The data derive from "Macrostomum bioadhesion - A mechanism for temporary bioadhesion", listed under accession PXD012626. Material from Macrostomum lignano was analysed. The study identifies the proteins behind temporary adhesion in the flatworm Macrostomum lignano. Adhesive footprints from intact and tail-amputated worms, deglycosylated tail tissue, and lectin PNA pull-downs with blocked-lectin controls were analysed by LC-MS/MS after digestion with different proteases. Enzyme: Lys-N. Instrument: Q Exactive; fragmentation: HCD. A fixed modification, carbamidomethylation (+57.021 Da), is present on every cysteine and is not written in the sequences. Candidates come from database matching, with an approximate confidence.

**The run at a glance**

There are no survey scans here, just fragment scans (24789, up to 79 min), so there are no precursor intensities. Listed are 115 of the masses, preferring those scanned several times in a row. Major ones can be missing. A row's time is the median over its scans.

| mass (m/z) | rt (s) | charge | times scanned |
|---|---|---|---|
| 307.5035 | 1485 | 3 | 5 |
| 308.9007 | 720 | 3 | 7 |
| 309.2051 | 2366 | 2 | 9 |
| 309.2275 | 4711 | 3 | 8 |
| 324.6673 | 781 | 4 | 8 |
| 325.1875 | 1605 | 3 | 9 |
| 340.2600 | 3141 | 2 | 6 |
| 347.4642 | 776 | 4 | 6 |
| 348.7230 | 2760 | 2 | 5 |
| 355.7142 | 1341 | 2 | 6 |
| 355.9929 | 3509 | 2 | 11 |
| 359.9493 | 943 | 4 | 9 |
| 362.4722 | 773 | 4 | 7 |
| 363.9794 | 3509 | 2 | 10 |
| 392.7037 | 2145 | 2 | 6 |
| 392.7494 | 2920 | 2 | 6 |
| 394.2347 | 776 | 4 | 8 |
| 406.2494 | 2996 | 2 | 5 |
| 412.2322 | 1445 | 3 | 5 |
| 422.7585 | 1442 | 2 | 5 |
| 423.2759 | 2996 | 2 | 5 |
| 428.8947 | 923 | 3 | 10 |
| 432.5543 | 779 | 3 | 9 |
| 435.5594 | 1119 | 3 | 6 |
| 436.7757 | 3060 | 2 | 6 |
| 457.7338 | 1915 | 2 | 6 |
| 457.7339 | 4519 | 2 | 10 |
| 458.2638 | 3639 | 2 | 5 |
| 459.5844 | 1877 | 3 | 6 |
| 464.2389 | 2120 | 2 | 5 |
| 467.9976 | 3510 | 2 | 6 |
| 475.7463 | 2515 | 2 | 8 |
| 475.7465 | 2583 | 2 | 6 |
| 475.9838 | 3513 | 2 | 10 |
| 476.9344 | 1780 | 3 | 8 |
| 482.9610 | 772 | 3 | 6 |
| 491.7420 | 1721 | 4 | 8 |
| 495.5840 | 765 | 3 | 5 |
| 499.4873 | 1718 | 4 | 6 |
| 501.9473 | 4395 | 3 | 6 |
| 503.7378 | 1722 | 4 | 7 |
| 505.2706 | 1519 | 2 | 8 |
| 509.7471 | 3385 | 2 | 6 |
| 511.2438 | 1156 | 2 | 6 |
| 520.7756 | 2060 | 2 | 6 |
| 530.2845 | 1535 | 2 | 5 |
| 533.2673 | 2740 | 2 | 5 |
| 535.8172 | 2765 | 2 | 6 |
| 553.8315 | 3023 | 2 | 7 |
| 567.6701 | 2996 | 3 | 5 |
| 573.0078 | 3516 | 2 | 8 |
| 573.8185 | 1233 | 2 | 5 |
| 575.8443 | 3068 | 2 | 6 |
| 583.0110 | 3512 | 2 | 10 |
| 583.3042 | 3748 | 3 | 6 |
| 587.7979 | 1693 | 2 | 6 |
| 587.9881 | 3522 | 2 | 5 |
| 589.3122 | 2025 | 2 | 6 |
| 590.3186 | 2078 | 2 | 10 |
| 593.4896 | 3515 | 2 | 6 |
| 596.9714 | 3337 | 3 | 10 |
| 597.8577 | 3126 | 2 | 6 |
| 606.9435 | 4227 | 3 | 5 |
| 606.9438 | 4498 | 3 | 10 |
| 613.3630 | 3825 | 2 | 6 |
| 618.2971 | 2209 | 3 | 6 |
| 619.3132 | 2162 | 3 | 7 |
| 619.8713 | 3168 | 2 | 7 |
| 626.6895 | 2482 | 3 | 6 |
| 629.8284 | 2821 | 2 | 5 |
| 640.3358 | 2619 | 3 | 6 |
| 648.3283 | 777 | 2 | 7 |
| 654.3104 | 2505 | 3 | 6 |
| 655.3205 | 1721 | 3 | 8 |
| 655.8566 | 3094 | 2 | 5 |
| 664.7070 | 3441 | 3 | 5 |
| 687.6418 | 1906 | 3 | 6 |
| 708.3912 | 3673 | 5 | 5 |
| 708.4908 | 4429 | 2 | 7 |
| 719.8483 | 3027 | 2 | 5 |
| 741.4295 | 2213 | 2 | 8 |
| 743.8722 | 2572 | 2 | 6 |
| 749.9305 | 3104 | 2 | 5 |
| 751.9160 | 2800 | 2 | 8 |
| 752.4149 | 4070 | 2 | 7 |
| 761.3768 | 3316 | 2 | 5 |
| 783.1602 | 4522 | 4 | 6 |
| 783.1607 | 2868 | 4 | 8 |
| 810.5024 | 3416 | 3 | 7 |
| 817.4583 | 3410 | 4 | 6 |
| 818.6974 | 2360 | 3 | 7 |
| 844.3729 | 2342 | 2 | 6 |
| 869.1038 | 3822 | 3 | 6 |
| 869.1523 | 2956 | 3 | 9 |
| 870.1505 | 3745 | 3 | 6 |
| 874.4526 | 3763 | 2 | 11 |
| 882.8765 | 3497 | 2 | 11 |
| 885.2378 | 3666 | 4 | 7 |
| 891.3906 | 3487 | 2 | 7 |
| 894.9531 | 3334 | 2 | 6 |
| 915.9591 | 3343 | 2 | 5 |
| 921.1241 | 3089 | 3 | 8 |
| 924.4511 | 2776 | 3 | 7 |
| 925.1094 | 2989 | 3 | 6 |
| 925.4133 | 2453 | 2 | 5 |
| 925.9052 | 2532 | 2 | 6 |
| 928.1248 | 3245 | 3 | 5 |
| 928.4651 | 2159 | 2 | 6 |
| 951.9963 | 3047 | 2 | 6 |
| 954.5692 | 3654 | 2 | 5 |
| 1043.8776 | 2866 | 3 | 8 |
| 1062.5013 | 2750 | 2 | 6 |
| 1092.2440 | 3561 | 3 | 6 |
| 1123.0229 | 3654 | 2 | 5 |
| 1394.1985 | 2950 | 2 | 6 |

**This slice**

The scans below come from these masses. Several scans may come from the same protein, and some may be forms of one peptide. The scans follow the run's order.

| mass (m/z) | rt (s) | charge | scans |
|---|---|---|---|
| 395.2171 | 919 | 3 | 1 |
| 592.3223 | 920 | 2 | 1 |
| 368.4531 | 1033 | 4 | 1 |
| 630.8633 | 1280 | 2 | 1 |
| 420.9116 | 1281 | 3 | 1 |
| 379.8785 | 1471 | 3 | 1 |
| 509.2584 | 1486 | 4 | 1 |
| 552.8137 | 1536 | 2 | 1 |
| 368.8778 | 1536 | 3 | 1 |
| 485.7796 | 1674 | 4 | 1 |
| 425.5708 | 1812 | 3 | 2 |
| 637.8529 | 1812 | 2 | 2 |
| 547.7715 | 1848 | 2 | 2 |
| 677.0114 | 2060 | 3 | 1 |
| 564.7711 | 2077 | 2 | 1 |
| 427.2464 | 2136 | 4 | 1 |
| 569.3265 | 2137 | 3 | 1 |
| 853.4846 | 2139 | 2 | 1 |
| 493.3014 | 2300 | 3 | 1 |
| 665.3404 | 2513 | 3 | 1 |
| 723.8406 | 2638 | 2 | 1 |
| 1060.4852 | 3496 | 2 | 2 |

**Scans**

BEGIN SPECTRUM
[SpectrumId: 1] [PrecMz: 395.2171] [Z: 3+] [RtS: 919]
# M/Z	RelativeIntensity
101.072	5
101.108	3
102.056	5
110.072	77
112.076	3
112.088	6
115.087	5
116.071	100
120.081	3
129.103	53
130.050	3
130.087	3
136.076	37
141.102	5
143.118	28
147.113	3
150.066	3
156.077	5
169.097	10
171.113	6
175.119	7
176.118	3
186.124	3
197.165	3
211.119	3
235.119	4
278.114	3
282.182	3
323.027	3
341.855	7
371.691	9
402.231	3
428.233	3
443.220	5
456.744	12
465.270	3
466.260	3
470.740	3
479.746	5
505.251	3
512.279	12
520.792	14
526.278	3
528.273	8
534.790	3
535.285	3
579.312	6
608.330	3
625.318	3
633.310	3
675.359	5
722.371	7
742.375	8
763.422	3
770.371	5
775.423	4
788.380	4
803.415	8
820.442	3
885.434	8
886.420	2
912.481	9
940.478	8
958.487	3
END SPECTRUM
What each peak is:
y1+ +P: 116.071
y5+: 608.330
y6+ +N: 722.371
y7+ +Y: 885.434
y7++: 443.220
y9++ +GI: 528.273
b2+ +KG: 186.124
b7++: 402.231
b8++ +Q: 466.260
b9++ +H: 534.790
y2-H2O+: 235.119
b2-NH3+: 169.097
b3-NH3+: 282.182
b3-H2O++: 141.102
b9-NH3++: 526.278
a1+: 101.108
internal-GI-CO: 143.118
internal-GI: 171.113
internal-YN: 278.114
internal-YNAR: 505.251
Q immonium: 101.072
H immonium: 110.072
R-NH3 immonium: 112.088
Y immonium: 136.076
Possible sequences: {"KGIYNARQHP": 0.99}

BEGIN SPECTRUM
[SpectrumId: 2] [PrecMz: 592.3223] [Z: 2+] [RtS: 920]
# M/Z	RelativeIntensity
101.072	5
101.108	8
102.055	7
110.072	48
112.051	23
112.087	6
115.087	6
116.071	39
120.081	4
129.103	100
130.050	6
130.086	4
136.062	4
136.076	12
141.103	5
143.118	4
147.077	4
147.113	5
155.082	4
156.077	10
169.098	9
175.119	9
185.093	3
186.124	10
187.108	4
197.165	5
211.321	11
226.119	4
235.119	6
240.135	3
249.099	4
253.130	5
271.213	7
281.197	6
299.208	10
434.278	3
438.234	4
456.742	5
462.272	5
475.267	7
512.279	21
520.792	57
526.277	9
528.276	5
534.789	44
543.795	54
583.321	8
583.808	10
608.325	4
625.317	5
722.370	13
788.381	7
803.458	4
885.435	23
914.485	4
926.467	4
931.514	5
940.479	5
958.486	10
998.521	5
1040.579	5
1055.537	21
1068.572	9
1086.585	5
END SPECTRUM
Same neutral mass as scan 1, at another charge and at about the same time. Recurring here: scan 1's b2+, b9++, y1+, y5+, y6+, y7+ and y9++.
What each peak is:
y1+ +P: 116.071
y2+ +H: 253.130
y5+ +ARQ: 608.325
y6+ +N: 722.370
y7+ +Y: 885.435
y8+ +I: 998.521
y9+ +G: 1055.537
y9++: 528.276
b2+ +KG: 186.124
b3+ +I: 299.208
b4+ +Y: 462.272
b7+ +NAR: 803.458
b8+ +Q: 931.514
b9+ +H: 1068.572
b9++: 534.789
y2-H2O+: 235.119
b2-NH3+: 169.098
b3-H2O+: 281.197
b8-NH3+: 914.485
b9-NH3++: 526.277
a1+: 101.108
a3+: 271.213
a4+: 434.278
a9+: 1040.579
prec-H2O++: 583.321
prec-NH3++: 583.808
Q immonium: 101.072
H immonium: 110.072
R-NH3 immonium: 112.087
Y immonium: 136.076
Possible sequences: {"KGIYNARQHP": 0.99}

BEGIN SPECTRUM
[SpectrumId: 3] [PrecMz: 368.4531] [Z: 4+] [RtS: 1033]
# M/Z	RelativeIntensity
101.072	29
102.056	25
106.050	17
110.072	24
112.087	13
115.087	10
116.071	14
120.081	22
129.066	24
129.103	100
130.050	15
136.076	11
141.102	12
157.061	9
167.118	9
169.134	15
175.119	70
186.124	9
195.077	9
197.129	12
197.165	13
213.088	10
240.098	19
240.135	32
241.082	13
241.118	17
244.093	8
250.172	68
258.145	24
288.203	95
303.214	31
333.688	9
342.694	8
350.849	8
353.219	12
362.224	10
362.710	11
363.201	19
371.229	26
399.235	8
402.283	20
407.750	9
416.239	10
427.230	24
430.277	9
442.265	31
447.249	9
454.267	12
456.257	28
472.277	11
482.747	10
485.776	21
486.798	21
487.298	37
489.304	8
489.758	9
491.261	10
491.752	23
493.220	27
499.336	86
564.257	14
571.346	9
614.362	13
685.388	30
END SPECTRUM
What each peak is:
y1+ +R: 175.119
y2+ +K: 303.214
y3+ +V: 402.283
y4+ +P: 499.336
y4++: 250.172
y4+++: 167.118
y5+ +D: 614.362
b2+ +KE: 258.145
b3+ +L: 371.229
b4+ +T: 472.277
y6-H2O++: 362.710
y6-NH3++: 363.201
y7-H2O++: 427.230
y8-H2O++: 491.261
y8-NH3++: 491.752
b2-H2O+: 240.135
b2-NH3+: 241.118
b3-H2O+: 353.219
b4-H2O+: 454.267
Q immonium: 101.072
E immonium: 102.056
R-NH3 immonium: 112.087
Possible sequences: {"KELTQEQDPVKR": 0.99}

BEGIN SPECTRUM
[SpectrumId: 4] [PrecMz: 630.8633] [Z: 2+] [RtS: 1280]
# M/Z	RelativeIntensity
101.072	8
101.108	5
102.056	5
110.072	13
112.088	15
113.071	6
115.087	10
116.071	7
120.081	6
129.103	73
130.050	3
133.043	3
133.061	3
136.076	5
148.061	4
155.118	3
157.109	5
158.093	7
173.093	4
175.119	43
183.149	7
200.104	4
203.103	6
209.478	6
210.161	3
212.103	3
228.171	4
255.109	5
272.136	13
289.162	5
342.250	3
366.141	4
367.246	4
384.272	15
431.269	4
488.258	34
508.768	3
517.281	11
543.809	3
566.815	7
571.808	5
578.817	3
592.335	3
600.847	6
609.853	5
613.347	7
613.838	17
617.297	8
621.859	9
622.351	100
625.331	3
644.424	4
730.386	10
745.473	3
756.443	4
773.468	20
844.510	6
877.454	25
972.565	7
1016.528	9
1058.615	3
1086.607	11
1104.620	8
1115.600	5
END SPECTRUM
What each peak is:
y1+ +R: 175.119
y2+ +N: 289.162
y4+ +AQ: 488.258
y5+ +E: 617.297
y6+ +L: 730.386
y7+ +F: 877.454
y8++ +R: 517.281
y9++ +V: 566.815
b2+ +KV: 228.171
b3+ +R: 384.272
b5+ +FL: 644.424
b6+ +E: 773.468
b7+ +A: 844.510
b8+ +Q: 972.565
b9+ +N: 1086.607
b9++: 543.809
y1-H2O+: 157.109
y1-NH3+: 158.093
y2-NH3+: 272.136
y8-NH3+: 1016.528
y8-NH3++: 508.768
y9-NH3+: 1115.600
b2-H2O+: 210.161
b3-NH3+: 367.246
b6-NH3+: 756.443
a1+: 101.108
a6+: 745.473
a9+: 1058.615
prec-H2O++: 621.859
prec-NH3++: 622.351
internal-AQ: 200.104
Q immonium: 101.072
E immonium: 102.056
R-NH3 immonium: 112.088
F immonium: 120.081
Possible sequences: {"KVRFLEAQNR": 0.99}

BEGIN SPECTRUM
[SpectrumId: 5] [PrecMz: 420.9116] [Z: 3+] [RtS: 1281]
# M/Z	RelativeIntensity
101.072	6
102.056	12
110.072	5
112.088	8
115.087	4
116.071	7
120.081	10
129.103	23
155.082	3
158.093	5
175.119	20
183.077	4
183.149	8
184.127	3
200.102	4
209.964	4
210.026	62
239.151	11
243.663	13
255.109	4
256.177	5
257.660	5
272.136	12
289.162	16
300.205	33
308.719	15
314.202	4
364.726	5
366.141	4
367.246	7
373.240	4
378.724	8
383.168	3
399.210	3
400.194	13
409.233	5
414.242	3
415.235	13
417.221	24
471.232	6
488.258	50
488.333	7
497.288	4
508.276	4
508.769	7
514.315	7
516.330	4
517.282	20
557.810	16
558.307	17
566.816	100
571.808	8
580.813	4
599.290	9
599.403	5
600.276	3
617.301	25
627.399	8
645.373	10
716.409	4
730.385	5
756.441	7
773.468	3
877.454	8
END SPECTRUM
The same neutral mass as scan 4, at another charge and at about the same time. Recurring here: scan 4's y1+, y2+, y4+, y5+, y6+, y7+, y8++ and y9++.
What each peak is:
y1+ +R: 175.119
y2+ +N: 289.162
y3+ +Q: 417.221
y4+ +A: 488.258
y5+ +E: 617.301
y6+ +L: 730.385
y7+ +F: 877.454
y8++ +R: 517.282
y9++ +V: 566.816
b6+: 773.468
y1-NH3+: 158.093
y2-NH3+: 272.136
y3-H2O+: 399.210
y3-NH3+: 400.194
y4-NH3+: 471.232
y5-H2O+: 599.290
y5-NH3+: 600.276
y8-H2O++: 508.276
y8-NH3++: 508.769
y9-H2O++: 557.810
y9-NH3++: 558.307
b3-NH3+: 367.246
b3-NH3++: 184.127
b4-NH3+: 514.315
b4-NH3++: 257.660
b5-NH3+: 627.399
b5-NH3++: 314.202
b6-NH3+: 756.441
b6-NH3++: 378.724
b7-NH3++: 414.242
prec-NH3+++: 415.235
internal-AQ: 200.102
internal-VR: 256.177
internal-VRFL: 516.330
Q immonium: 101.072
E immonium: 102.056
R-NH3 immonium: 112.088
F immonium: 120.081
Possible sequences: {"KVRFLEAQNR": 0.99}

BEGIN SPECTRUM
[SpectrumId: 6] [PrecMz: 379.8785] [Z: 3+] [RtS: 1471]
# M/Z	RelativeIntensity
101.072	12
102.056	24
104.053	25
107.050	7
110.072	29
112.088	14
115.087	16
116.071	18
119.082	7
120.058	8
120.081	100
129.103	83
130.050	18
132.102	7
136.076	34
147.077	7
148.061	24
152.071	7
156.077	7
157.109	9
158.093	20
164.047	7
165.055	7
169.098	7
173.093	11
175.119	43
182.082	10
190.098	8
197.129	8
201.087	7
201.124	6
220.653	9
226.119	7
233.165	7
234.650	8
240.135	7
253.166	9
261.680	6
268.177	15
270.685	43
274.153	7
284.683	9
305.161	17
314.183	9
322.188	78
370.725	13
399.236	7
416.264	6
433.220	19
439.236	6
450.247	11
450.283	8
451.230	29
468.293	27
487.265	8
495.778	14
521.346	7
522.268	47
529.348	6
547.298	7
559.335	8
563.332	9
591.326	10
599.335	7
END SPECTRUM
What each peak is:
y1+ +R: 175.119
y2+ +F: 322.188
y3+ +E: 451.230
y3++: 226.119
y4+ +A: 522.268
y1-H2O+: 157.109
y1-NH3+: 158.093
y2-NH3+: 305.161
y3-H2O+: 433.220
b2-NH3+: 268.177
b4-NH3+: 468.293
b4-NH3++: 234.650
b5-NH3+: 599.335
internal-AE-CO: 173.093
internal-AE: 201.087
internal-LS: 201.124
E immonium: 102.056
M immonium: 104.053
R-NH3 immonium: 112.088
F immonium: 120.081
Possible sequences: {"KRLSMAEFR": 0.95}

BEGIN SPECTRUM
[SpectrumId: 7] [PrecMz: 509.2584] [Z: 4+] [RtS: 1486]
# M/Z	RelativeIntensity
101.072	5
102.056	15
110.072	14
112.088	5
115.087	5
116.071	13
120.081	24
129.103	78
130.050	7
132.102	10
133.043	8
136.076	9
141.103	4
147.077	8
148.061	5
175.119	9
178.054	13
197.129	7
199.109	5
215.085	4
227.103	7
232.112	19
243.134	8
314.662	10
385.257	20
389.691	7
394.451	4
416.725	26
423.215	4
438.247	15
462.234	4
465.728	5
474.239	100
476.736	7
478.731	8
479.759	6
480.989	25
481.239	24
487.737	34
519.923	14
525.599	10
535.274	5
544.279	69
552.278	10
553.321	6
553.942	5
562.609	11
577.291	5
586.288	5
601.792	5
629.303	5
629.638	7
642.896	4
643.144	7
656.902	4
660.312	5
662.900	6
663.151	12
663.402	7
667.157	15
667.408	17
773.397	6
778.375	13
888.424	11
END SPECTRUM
What each peak is:
y1+ +I: 132.102
y8++: 479.759
y9++ +E: 544.279
y10++ +D: 601.792
b7++: 416.725
b8++ +D: 474.239
b13+++: 525.599
y2-H2O+: 243.134
y9-H2O++: 535.274
b5-NH3+: 553.321
b8-NH3++: 465.728
Q immonium: 101.072
E immonium: 102.056
R-NH3 immonium: 112.088
F immonium: 120.081
Possible sequences: {"RRVASFDDERARDQAEI": 0.90}

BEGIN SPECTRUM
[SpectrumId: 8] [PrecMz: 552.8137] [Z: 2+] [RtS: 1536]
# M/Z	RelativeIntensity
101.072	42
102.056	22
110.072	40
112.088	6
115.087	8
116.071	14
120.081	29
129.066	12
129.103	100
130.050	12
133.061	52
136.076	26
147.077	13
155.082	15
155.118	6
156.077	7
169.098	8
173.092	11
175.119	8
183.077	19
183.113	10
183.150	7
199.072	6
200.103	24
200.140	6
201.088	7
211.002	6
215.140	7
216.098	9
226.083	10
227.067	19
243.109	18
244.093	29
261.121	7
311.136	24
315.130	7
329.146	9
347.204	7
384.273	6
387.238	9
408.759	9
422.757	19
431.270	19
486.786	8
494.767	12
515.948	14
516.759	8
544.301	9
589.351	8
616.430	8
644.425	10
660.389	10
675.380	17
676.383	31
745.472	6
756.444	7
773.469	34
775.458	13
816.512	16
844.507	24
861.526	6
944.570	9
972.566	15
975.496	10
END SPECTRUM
Compared with scan 4, the neutral mass is about 156.10 Da lighter. Recurring here: scan 4's b3+, b5+, b6+, b7+ and b8+. Moved by the same mass: scan 4's y2+ to 133.061 (y1+ here).
What each peak is:
y1+ +N: 133.061
y2+ +Q: 261.121
b3+ +KVR: 384.273
b5+ +FL: 644.425
b6+ +E: 773.469
b6++: 387.238
b7+ +A: 844.507
b7++: 422.757
b8+ +Q: 972.566
b8++: 486.786
y2-H2O+: 243.109
y2-NH3+: 244.093
y3-NH3+: 315.130
b6-NH3+: 756.444
a5+: 616.430
a6+: 745.472
a7+: 816.512
a8+: 944.570
prec-NH3++: 544.301
internal-EAQ-H2O: 311.136
internal-EAQ: 329.146
Q immonium: 101.072
E immonium: 102.056
R-NH3 immonium: 112.088
F immonium: 120.081
Possible sequences: {"KVRFLEAQN": 0.99}

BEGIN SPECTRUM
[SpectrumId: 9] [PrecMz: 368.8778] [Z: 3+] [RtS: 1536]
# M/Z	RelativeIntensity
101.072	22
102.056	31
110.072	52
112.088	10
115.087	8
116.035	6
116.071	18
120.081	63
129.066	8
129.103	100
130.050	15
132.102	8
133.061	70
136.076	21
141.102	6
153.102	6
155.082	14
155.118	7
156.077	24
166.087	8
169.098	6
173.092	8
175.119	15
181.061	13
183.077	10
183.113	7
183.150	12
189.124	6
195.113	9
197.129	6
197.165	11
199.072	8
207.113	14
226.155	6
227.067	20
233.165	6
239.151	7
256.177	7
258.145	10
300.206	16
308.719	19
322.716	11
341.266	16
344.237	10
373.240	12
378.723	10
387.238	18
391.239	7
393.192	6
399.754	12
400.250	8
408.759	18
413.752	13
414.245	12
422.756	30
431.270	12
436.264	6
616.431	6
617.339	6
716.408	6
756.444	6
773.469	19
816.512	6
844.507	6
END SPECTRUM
Same neutral mass as scan 8, at another charge and at about the same time. Recurring here: that scan's b6+, b6++, b7+, b7++ and y1+.
What each peak is:
y1+ +N: 133.061
b5++: 322.716
b6+ +E: 773.469
b6++: 387.238
b7+ +A: 844.507
b7++: 422.756
y1-NH3+: 116.035
b6-NH3+: 756.444
b6-NH3++: 378.723
b7-H2O++: 413.752
b7-NH3++: 414.245
a7+: 816.512
Q immonium: 101.072
E immonium: 102.056
R-NH3 immonium: 112.088
F immonium: 120.081
Possible sequences: {"KVRFLEAQN": 0.99}

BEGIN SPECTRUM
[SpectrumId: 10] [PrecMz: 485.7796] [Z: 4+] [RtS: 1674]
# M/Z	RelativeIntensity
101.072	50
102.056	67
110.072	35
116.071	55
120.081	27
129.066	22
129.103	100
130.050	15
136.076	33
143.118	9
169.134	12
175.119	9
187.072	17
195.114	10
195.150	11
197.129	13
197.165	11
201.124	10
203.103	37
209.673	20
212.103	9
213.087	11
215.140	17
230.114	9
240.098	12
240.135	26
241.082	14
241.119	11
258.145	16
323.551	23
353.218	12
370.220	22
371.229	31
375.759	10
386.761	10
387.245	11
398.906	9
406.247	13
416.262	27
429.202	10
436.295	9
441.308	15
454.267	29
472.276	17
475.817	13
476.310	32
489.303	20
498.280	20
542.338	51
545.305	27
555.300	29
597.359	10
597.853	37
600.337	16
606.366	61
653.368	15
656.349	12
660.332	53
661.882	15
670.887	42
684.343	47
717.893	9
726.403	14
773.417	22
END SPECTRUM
Compared with scan 3, the neutral mass is about 469.31 Da heavier. The peaks in common include scan 3's b2+, b3+ and b4+. Shifted by that mass, divided by the ion's charge: scan 3's y4+++ to 323.551 (y8+++ here).
What each peak is:
y6++: 386.761
y7++ +V: 436.295
y8+++ +P: 323.551
y9++ +D: 542.338
y10++ +Q: 606.366
y11++ +E: 670.887
b2+ +KE: 258.145
b3+ +L: 371.229
b4+ +T: 472.276
b5+ +Q: 600.337
y2-H2O+: 201.124
y8-H2O++: 475.817
y8-NH3++: 476.310
y10-H2O++: 597.359
y10-NH3++: 597.853
y11-H2O++: 661.882
y12-NH3++: 726.403
b2-H2O+: 240.135
b2-NH3+: 241.119
b3-H2O+: 353.218
b4-H2O+: 454.267
b12-H2O++: 717.893
Q immonium: 101.072
E immonium: 102.056
Possible sequences: {"KELTQEQDPVKRLRLS": 0.99}

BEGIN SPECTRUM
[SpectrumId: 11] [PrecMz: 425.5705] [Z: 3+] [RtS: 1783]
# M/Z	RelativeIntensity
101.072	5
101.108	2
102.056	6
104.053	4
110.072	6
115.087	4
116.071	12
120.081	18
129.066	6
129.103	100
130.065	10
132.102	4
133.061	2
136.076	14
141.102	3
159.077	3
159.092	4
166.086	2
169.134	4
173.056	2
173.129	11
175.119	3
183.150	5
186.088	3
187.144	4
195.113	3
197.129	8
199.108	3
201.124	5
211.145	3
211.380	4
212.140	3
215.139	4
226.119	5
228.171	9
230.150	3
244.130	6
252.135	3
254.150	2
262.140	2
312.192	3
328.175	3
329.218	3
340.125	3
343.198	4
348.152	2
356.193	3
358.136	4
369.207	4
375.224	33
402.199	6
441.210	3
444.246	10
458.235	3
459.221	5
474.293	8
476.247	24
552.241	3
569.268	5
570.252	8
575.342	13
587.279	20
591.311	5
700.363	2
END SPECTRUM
What each peak is:
y1+ +L: 132.102
y3+ +KD: 375.224
y4+ +V: 474.293
y5+ +T: 575.342
b2+ +KT: 230.150
b4+ +GD: 402.199
b5+ +G: 459.221
b6+ +Q: 587.279
b7+ +I: 700.363
b2-H2O+: 212.140
b5-H2O+: 441.210
b6-H2O+: 569.268
b6-NH3+: 570.252
a1+: 101.108
internal-TVK: 329.218
internal-QIT: 343.198
internal-GDGQ: 358.136
internal-TVKD: 444.246
Q immonium: 101.072
Possible sequences: {"KTGDGQITVKDL": 0.99}

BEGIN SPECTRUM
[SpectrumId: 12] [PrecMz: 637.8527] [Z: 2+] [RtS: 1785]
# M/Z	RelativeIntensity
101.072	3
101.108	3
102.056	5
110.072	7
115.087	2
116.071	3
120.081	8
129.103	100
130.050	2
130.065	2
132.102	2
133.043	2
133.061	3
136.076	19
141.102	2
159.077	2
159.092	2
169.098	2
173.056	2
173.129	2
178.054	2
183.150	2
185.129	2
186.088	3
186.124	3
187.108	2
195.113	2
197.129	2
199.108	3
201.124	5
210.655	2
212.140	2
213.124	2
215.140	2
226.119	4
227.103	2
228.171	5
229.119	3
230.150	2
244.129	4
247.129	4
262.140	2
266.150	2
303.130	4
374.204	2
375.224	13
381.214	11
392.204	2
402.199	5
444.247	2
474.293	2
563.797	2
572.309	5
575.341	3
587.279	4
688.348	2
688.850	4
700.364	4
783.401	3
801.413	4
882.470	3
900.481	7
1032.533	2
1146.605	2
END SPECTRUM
Same neutral mass as scan 11, at another charge and at about the same time. The peaks in common include scan 11's b2+, b4+, b6+, b7+, y1+, y3+, y4+ and y5+.
What each peak is:
y1+ +L: 132.102
y2+ +D: 247.129
y3+ +K: 375.224
y4+ +V: 474.293
y5+ +T: 575.341
y11+: 1146.605
b2+ +KT: 230.150
b4+ +GD: 402.199
b6+ +GQ: 587.279
b7+ +I: 700.364
b8+ +T: 801.413
b9+ +V: 900.481
b11++ +KD: 572.309
y2-H2O+: 229.119
b2-H2O+: 212.140
b2-NH3+: 213.124
b8-H2O+: 783.401
b8-H2O++: 392.204
b9-H2O+: 882.470
b11-NH3++: 563.797
a1+: 101.108
a4+: 374.204
internal-TVKD: 444.247
Q immonium: 101.072
Possible sequences: {"KTGDGQITVKDL": 0.99}

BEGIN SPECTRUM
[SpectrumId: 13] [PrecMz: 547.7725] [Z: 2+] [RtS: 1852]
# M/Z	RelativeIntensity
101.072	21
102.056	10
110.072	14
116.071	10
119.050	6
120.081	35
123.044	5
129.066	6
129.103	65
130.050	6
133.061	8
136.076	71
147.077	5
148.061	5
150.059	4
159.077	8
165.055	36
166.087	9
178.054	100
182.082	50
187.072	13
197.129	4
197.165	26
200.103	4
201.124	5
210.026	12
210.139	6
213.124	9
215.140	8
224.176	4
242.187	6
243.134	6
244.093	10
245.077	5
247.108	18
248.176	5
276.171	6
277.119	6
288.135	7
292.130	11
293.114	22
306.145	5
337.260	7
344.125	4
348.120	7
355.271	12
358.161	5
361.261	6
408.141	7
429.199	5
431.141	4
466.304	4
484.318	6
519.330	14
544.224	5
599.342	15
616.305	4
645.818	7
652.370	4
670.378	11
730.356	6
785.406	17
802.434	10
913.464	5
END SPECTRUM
What each peak is:
y1+ +Y: 182.082
b2+ +KL: 242.187
b3+ +L: 355.271
b4+ +E: 484.318
b5+ +D: 599.342
b6+ +A: 670.378
b7+ +D: 785.406
b8+ +Q: 913.464
y2-H2O+: 292.130
y2-NH3+: 293.114
y3-NH3+: 408.141
b2-H2O+: 224.176
b3-H2O+: 337.260
b4-H2O+: 466.304
b6-H2O+: 652.370
internal-LED: 358.161
internal-LEDA: 429.199
internal-EDAD: 431.141
Q immonium: 101.072
E immonium: 102.056
Y immonium: 136.076
Possible sequences: {"KLLEDADQY": 0.99}

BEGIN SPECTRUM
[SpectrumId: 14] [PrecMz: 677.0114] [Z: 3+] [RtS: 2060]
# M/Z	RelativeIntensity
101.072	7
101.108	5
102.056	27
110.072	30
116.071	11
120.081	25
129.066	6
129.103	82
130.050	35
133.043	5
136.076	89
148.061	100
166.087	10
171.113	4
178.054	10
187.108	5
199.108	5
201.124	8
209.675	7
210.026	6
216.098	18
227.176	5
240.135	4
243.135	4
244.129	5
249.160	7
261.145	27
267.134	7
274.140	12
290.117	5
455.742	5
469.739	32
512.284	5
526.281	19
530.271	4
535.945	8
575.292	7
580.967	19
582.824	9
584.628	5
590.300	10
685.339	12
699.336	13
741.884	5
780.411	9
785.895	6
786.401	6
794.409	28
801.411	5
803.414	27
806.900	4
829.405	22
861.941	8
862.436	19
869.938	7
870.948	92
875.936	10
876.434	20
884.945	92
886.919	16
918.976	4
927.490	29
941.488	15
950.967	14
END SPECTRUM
What each peak is:
y1+ +E: 148.061
y2+ +I: 261.145
y13++: 829.405
y14++ +D: 886.919
y15++ +K: 950.967
b2++ +KK: 129.103
b13++: 803.414
b14++ +Y: 884.945
b15++ +I: 941.488
y1-H2O+: 130.050
y2-H2O+: 243.135
b13-H2O++: 794.409
b14-H2O++: 875.936
b14-NH3++: 876.434
a1+: 101.108
internal-KD: 244.129
E immonium: 102.056
F immonium: 120.081
Y immonium: 136.076
Possible sequences: {"KKDMRELNERFASYIE": 0.90}

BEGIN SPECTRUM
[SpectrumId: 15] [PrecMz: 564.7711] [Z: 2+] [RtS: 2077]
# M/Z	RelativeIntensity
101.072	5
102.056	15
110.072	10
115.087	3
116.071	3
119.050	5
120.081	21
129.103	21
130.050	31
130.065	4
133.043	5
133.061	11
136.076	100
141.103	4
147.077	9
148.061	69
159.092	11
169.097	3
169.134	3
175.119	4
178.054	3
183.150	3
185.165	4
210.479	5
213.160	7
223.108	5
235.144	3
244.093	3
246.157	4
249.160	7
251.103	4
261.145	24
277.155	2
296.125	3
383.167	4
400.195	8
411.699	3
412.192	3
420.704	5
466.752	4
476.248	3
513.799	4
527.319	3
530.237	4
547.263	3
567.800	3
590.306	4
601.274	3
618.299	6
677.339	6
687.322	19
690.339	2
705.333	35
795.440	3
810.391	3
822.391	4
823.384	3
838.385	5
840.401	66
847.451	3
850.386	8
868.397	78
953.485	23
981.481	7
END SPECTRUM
What each peak is:
y1+ +E: 148.061
y2+ +I: 261.145
b2+ +NE: 244.093
b3+ +R: 400.195
b4+ +F: 547.263
b5+ +A: 618.299
b6+ +S: 705.333
b7+ +Y: 868.397
b8+ +I: 981.481
y1-H2O+: 130.050
b3-NH3+: 383.167
b4-NH3+: 530.237
b5-NH3+: 601.274
b6-H2O+: 687.322
b7-H2O+: 850.386
a5+: 590.306
a6+: 677.339
a7+: 840.401
a8+: 953.485
internal-SY-CO: 223.108
internal-YI-CO: 249.160
internal-SY: 251.103
internal-YI: 277.155
E immonium: 102.056
F immonium: 120.081
Y immonium: 136.076
Possible sequences: {"NERFASYIE": 0.99}

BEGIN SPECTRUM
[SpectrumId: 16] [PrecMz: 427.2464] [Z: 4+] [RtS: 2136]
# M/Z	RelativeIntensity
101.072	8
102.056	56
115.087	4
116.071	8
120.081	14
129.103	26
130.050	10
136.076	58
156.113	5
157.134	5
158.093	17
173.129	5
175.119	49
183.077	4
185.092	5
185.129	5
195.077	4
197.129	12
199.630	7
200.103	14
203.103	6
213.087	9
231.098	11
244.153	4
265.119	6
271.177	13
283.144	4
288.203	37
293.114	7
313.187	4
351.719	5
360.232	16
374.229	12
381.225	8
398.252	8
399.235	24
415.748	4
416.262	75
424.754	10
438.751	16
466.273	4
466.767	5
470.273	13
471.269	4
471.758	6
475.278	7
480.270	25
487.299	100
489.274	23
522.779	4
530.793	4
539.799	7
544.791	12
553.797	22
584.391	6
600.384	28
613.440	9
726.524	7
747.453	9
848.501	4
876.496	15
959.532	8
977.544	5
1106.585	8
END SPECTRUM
What each peak is:
y1+ +R: 175.119
y2+ +L: 288.203
y3+ +Q: 416.262
y4+ +A: 487.299
y4++: 244.153
y5+ +L: 600.384
b5+: 584.391
b6+ +Y: 747.453
b6++: 374.229
b7+ +E: 876.496
b7++: 438.751
b8+ +T: 977.544
b8++: 489.274
b9+ +E: 1106.585
b9++: 553.797
y1-NH3+: 158.093
y2-NH3+: 271.177
y3-H2O+: 398.252
y3-NH3+: 399.235
y4-NH3+: 470.273
b9-H2O++: 544.791
a7+: 848.501
internal-LA-CO: 157.134
internal-LA: 185.129
internal-AQ: 200.103
internal-ET-CO: 203.103
internal-ET-H2O: 213.087
internal-ET: 231.098
internal-YE-CO: 265.119
internal-YE: 293.114
internal-LAQ: 313.187
Q immonium: 101.072
E immonium: 102.056
Y immonium: 136.076
Possible sequences: {"KVRSLYETELAQLR": 0.99}

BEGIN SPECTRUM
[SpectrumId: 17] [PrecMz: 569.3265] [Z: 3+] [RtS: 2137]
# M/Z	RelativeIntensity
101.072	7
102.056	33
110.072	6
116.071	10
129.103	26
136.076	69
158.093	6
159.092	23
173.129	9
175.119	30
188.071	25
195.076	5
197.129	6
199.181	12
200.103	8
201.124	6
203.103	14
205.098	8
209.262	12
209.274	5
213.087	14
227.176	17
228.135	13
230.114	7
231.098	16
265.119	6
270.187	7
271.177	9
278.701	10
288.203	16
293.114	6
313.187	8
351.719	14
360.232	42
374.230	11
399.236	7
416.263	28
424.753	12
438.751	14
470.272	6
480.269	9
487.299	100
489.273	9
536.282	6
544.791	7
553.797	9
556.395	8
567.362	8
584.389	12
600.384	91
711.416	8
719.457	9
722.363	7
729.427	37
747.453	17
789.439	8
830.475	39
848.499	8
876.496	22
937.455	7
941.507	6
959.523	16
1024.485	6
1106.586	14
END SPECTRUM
Same neutral mass as scan 16, at another charge and at about the same time. Shared peaks include that scan's b8++, b9+, b9++, y1+, y2+, y3+, y4+ and y5+.
What each peak is:
y1+ +R: 175.119
y2+ +L: 288.203
y3+ +Q: 416.263
y4+ +A: 487.299
y5+ +L: 600.384
y6+ +E: 729.427
y7+ +T: 830.475
y8+ +E: 959.523
y13++: 789.439
b5+: 584.389
b6+ +Y: 747.453
b6++: 374.230
b7+ +E: 876.496
b7++: 438.751
b8++ +T: 489.273
b9+ +E: 1106.586
b9++: 553.797
y1-NH3+: 158.093
y2-NH3+: 271.177
y3-NH3+: 399.236
y4-NH3+: 470.272
y6-H2O+: 711.416
y8-H2O+: 941.507
b5-NH3+: 567.362
b9-H2O++: 544.791
a5+: 556.395
a6+: 719.457
a7+: 848.499
internal-SL-CO: 173.129
internal-AQ: 200.103
internal-SL: 201.124
internal-ET-CO: 203.103
internal-ET-H2O: 213.087
internal-ET: 231.098
internal-YE-CO: 265.119
internal-YE: 293.114
internal-LAQ: 313.187
Q immonium: 101.072
E immonium: 102.056
Y immonium: 136.076
Possible sequences: {"KVRSLYETELAQLR": 0.99}

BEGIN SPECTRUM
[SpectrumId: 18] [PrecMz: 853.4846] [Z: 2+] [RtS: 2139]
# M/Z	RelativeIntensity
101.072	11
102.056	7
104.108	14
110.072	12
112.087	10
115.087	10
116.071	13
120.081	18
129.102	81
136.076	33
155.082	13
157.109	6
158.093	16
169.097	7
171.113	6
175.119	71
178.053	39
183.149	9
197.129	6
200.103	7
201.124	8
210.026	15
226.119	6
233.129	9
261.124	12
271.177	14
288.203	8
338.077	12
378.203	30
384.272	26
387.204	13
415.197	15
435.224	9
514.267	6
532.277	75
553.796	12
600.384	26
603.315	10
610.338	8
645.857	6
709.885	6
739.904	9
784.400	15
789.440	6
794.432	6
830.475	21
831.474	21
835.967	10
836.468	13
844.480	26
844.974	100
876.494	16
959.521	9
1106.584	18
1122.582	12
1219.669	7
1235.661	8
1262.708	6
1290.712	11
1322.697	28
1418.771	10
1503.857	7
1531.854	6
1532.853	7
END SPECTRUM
The same neutral mass as scan 16, at another charge and at about the same time. Shared peaks include that scan's b7+, b9+, b9++, y1+, y2+ and y5+.
What each peak is:
y1+ +R: 175.119
y2+ +L: 288.203
y5+ +LAQ: 600.384
y7+ +TE: 830.475
y8+ +E: 959.521
y9+ +Y: 1122.582
y10+ +L: 1235.661
y11+ +S: 1322.697
y12++ +R: 739.904
y13++ +V: 789.440
b3+ +KVR: 384.272
b7+: 876.494
b9+ +TE: 1106.584
b9++: 553.796
b10+ +L: 1219.669
b10++: 610.338
b11+ +A: 1290.712
b11++: 645.857
b12+ +Q: 1418.771
b12++: 709.885
b13+ +L: 1531.854
y1-H2O+: 157.109
y1-NH3+: 158.093
y2-NH3+: 271.177
a11+: 1262.708
a13+: 1503.857
prec-H2O++: 844.480
prec-NH3++: 844.974
internal-AQ: 200.103
internal-SL: 201.124
Q immonium: 101.072
E immonium: 102.056
R-NH3 immonium: 112.087
Y immonium: 136.076
y7+ M+1: 831.474
b13+ M+1: 1532.853
Possible sequences: {"KVRSLYETELAQLR": 0.99}

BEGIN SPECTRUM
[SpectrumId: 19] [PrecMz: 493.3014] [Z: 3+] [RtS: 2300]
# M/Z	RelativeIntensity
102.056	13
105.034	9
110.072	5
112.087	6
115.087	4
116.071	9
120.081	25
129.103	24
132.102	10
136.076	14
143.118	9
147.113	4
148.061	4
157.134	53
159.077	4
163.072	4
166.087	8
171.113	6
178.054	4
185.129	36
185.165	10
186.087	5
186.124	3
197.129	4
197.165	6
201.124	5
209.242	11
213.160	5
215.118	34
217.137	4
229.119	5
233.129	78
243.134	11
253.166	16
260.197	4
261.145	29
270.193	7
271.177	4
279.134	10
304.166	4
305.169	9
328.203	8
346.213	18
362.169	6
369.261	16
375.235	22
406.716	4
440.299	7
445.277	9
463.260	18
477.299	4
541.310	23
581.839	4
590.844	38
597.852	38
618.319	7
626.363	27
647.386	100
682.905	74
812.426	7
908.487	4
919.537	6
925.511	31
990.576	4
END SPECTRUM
What each peak is:
y1+ +L: 132.102
y3+ +SR: 375.235
y5+ +NE: 618.319
y8+ +PPL: 925.511
y8++: 463.260
y9++ +R: 541.310
y10++ +L: 597.852
y11++ +V: 647.386
y12++ +A: 682.905
b2+ +LA: 185.129
y2-H2O+: 270.193
y2-NH3+: 271.177
y8-NH3+: 908.487
a2+: 157.134
internal-AV-CO: 143.118
internal-AV: 171.113
internal-VL-CO: 185.165
internal-VL: 213.160
internal-VLR: 369.261
internal-AVLR: 440.299
E immonium: 102.056
R-NH3 immonium: 112.087
Possible sequences: {"LAVLRPPLNESRL": 0.99}

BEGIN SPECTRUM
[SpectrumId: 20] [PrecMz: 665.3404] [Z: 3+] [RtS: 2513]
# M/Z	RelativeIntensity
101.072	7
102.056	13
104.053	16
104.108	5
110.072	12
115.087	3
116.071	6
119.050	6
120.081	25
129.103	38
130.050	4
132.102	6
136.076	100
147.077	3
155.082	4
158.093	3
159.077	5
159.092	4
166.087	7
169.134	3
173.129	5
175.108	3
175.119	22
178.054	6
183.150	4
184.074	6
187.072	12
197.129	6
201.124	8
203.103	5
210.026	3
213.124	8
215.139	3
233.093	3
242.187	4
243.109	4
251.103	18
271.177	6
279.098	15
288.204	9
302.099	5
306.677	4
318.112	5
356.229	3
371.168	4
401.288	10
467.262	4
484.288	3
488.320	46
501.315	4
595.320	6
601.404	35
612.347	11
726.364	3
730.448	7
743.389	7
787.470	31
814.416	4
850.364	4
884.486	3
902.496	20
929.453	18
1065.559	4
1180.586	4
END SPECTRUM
What each peak is:
y1+ +R: 175.119
y2+ +L: 288.204
y3+ +L: 401.288
y4+ +S: 488.320
y5+ +I: 601.404
y6+ +E: 730.448
y7+ +G: 787.470
y8+ +D: 902.496
y9+ +Y: 1065.559
y10+ +D: 1180.586
b2+ +KL: 242.187
b3+ +N: 356.229
b4+ +Q: 484.288
b5+ +Q: 612.347
b5++: 306.677
b6+ +M: 743.389
b8+ +AD: 929.453
y1-NH3+: 158.093
y2-NH3+: 271.177
y8-H2O+: 884.486
b4-NH3+: 467.262
b5-NH3+: 595.320
b6-NH3+: 726.364
internal-AD-CO: 159.077
internal-IS-CO: 173.129
internal-AD: 187.072
internal-IS: 201.124
internal-NQ: 243.109
internal-DY-CO: 251.103
internal-DY: 279.098
internal-DGE: 302.099
internal-MAD: 318.112
internal-NQQ: 371.168
Q immonium: 101.072
E immonium: 102.056
M immonium: 104.053
Y immonium: 136.076
Possible sequences: {"KLNQQMADYDGEISLLR": 0.99}

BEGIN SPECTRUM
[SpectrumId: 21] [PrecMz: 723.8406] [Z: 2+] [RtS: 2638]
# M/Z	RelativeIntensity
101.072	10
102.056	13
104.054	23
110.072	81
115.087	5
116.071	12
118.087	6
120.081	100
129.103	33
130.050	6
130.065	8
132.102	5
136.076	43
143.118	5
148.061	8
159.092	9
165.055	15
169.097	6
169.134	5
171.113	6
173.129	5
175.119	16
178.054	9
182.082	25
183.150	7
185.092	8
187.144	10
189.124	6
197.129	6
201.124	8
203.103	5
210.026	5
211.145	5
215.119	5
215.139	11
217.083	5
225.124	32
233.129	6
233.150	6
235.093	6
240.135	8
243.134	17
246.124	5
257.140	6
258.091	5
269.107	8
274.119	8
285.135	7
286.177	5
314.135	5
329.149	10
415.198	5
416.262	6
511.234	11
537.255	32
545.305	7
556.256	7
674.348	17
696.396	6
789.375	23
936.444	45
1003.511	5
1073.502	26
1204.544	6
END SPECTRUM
What each peak is:
y1+ +R: 175.119
y3+ +QI: 416.262
y4+ +E: 545.305
y5+ +E: 674.348
y6+ +D: 789.375
y7+ +F: 936.444
y8+ +H: 1073.502
y8++: 537.255
y9+ +M: 1204.544
b1+ +[Acetyl]-S: 130.050
b2+ +L: 243.134
b4+ +MH: 511.234
b2-H2O+: 225.124
a1+: 102.056
a2+: 215.139
internal-HF-CO: 257.140
internal-MH: 269.107
internal-HF: 285.135
Q immonium: 101.072
M immonium: 104.054
H immonium: 110.072
F immonium: 120.081
Possible sequences: {"[Acetyl]-SLMHFDEEQIR": 0.99}

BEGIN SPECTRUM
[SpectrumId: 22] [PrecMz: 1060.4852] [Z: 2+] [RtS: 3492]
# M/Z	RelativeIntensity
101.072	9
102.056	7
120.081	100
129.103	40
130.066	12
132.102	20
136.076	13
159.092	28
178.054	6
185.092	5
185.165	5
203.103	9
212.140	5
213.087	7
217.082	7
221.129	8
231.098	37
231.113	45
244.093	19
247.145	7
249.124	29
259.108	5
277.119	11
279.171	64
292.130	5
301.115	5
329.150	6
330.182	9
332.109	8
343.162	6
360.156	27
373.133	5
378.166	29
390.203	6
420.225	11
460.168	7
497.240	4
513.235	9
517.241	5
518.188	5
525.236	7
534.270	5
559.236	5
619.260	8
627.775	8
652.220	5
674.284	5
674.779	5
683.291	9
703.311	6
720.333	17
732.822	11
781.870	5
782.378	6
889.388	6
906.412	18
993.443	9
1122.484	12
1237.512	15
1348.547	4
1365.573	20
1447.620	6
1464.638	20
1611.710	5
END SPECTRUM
What each peak is:
y1+ +L: 132.102
y2+ +F: 279.171
b3+ +KYQ: 420.225
b4+ +N: 534.270
b6+ +GE: 720.333
b7+ +W: 906.412
b8+ +S: 993.443
b9+ +E: 1122.484
b10+ +D: 1237.512
b10++: 619.260
b11+ +Q: 1365.573
b11++: 683.291
b12+ +V: 1464.638
b12++: 732.822
b13+ +F: 1611.710
y3-H2O+: 390.203
b4-NH3+: 517.241
b6-NH3+: 703.311
b7-NH3+: 889.388
b11-NH3+: 1348.547
b11-H2O++: 674.284
b11-NH3++: 674.779
b12-NH3+: 1447.620
internal-TE-CO: 203.103
internal-TE-H2O: 213.087
internal-SE: 217.082
internal-FT-CO: 221.129
internal-TE: 231.098
internal-FT-H2O: 231.113
internal-DQ: 244.093
internal-VF: 247.145
internal-FT: 249.124
internal-EF-H2O: 259.108
internal-EF: 277.119
internal-YQ: 292.130
internal-NGE: 301.115
internal-SED: 332.109
internal-DQV: 343.162
internal-FTE-H2O: 360.156
internal-EDQ: 373.133
internal-FTE: 378.166
internal-SEDQ: 460.168
internal-WSED: 518.188
internal-FTEF: 525.236
Q immonium: 101.072
E immonium: 102.056
F immonium: 120.081
Y immonium: 136.076
W immonium: 159.092
Possible sequences: {"KYQNGEWSEDQVFTEFL": 0.99}

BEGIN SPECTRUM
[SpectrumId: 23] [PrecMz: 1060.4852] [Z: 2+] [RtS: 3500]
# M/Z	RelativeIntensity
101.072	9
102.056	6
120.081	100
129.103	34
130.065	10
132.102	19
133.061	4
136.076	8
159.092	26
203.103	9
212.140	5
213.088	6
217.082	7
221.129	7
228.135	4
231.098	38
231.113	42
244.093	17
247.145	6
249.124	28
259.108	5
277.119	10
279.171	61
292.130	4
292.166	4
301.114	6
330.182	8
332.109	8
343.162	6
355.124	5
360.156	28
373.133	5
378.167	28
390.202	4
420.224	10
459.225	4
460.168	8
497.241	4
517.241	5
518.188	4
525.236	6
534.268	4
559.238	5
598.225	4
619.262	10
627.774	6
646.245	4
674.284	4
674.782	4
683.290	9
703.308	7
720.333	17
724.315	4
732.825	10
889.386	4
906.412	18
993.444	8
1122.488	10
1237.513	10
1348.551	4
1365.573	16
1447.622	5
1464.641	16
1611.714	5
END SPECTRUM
The same precursor as scan 22 and at about the same time. Shared peaks include scan 22's b10++, b11+, b11++, b12+, b12++, b13+, y1+ and y2+.
What each peak is:
y1+ +L: 132.102
y2+ +F: 279.171
b2+ +KY: 292.166
b3+ +Q: 420.224
b4+ +N: 534.268
b6+ +GE: 720.333
b7+ +W: 906.412
b8+ +S: 993.444
b9+ +E: 1122.488
b10+ +D: 1237.513
b10++: 619.262
b11+ +Q: 1365.573
b11++: 683.290
b12+ +V: 1464.641
b12++: 732.825
b13+ +F: 1611.714
y3-H2O+: 390.202
b4-NH3+: 517.241
b6-NH3+: 703.308
b7-NH3+: 889.386
b11-NH3+: 1348.551
b11-H2O++: 674.284
b11-NH3++: 674.782
b12-NH3+: 1447.622
b12-NH3++: 724.315
internal-TE-CO: 203.103
internal-TE-H2O: 213.088
internal-SE: 217.082
internal-FT-CO: 221.129
internal-QV: 228.135
internal-TE: 231.098
internal-FT-H2O: 231.113
internal-DQ: 244.093
internal-VF: 247.145
internal-FT: 249.124
internal-EF-H2O: 259.108
internal-EF: 277.119
internal-YQ: 292.130
internal-NGE: 301.114
internal-SED: 332.109
internal-DQV: 343.162
internal-EDQ-H2O: 355.124
internal-FTE-H2O: 360.156
internal-EDQ: 373.133
internal-FTE: 378.167
internal-SEDQ: 460.168
internal-WSED: 518.188
internal-FTEF: 525.236
Q immonium: 101.072
E immonium: 102.056
F immonium: 120.081
Y immonium: 136.076
W immonium: 159.092
Possible sequences: {"KYQNGEWSEDQVFTEFL": 0.99}

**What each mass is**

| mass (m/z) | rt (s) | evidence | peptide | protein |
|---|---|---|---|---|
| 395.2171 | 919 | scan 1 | KGIYNARQHP | Uncharacterized protein (A0A267GMD2) |
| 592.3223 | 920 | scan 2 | KGIYNARQHP | Uncharacterized protein (A0A267GMD2) |
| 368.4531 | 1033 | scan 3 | KELTQEQDPVKR | Uncharacterized protein (A0A267GMD2) |
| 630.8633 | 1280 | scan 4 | KVRFLEAQNR | IF rod domain-containing protein (A0A267DRI3) |
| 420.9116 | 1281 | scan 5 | KVRFLEAQNR | IF rod domain-containing protein (A0A267DRI3) |
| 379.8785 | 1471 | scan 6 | KRLSMAEFR | Uncharacterized protein (A0A267GMD2) |
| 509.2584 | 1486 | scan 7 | RRVASFDDERARDQAEI | IF rod domain-containing protein (A0A267DRI3) |
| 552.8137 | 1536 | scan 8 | KVRFLEAQN | IF rod domain-containing protein (A0A267DRI3) |
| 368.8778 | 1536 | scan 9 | KVRFLEAQN | IF rod domain-containing protein (A0A267DRI3) |
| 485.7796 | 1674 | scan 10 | KELTQEQDPVKRLRLS | Uncharacterized protein (A0A267GMD2) |
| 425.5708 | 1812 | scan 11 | KTGDGQITVKDL | Uncharacterized protein (A0A267GMD2) |
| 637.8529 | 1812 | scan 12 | KTGDGQITVKDL | Uncharacterized protein (A0A267GMD2) |
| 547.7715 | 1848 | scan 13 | KLLEDADQY | IF rod domain-containing protein (A0A267DRI3) |
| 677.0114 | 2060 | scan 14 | KKDMRELNERFASYIE | IF rod domain-containing protein (A0A267DRI3) |
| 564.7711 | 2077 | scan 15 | NERFASYIE | IF rod domain-containing protein (A0A267DRI3) |
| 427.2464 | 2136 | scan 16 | KVRSLYETELAQLR | IF rod domain-containing protein (A0A267DRI3) |
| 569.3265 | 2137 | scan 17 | KVRSLYETELAQLR | IF rod domain-containing protein (A0A267DRI3) |
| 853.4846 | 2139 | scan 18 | KVRSLYETELAQLR | IF rod domain-containing protein (A0A267DRI3) |
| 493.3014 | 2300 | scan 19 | LAVLRPPLNESRL | Uncharacterized protein (A0A267GMD2) |
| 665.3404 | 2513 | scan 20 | KLNQQMADYDGEISLLR | IF rod domain-containing protein (A0A267DRI3) |
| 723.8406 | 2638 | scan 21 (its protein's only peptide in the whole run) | [Acetyl]-SLMHFDEEQIR | EF-hand domain-containing protein (A0A267EGQ6) (rests on one peptide) |
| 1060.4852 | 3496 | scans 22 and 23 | KYQNGEWSEDQVFTEFL | Uncharacterized protein (A0A267GMD2) |

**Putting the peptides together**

- Scans 1, 2, 3, 6, 10, 11, 12, 19, 22 and 23: 7 peptides of Uncharacterized protein (BOX15_Mlig017698g1, A0A267GMD2). These scans cover residues 17-32, 57-65, 101-113 and 125-163 of its 208 residues.
- Scans 4, 5, 7, 8, 9, 13, 14, 15, 16, 17, 18 and 20: 8 peptides of IF rod domain-containing protein (BOX15_Mlig002432g2, A0A267DRI3). These scans cover residues 108-133, 152-174 and 212-245 of its 641 residues.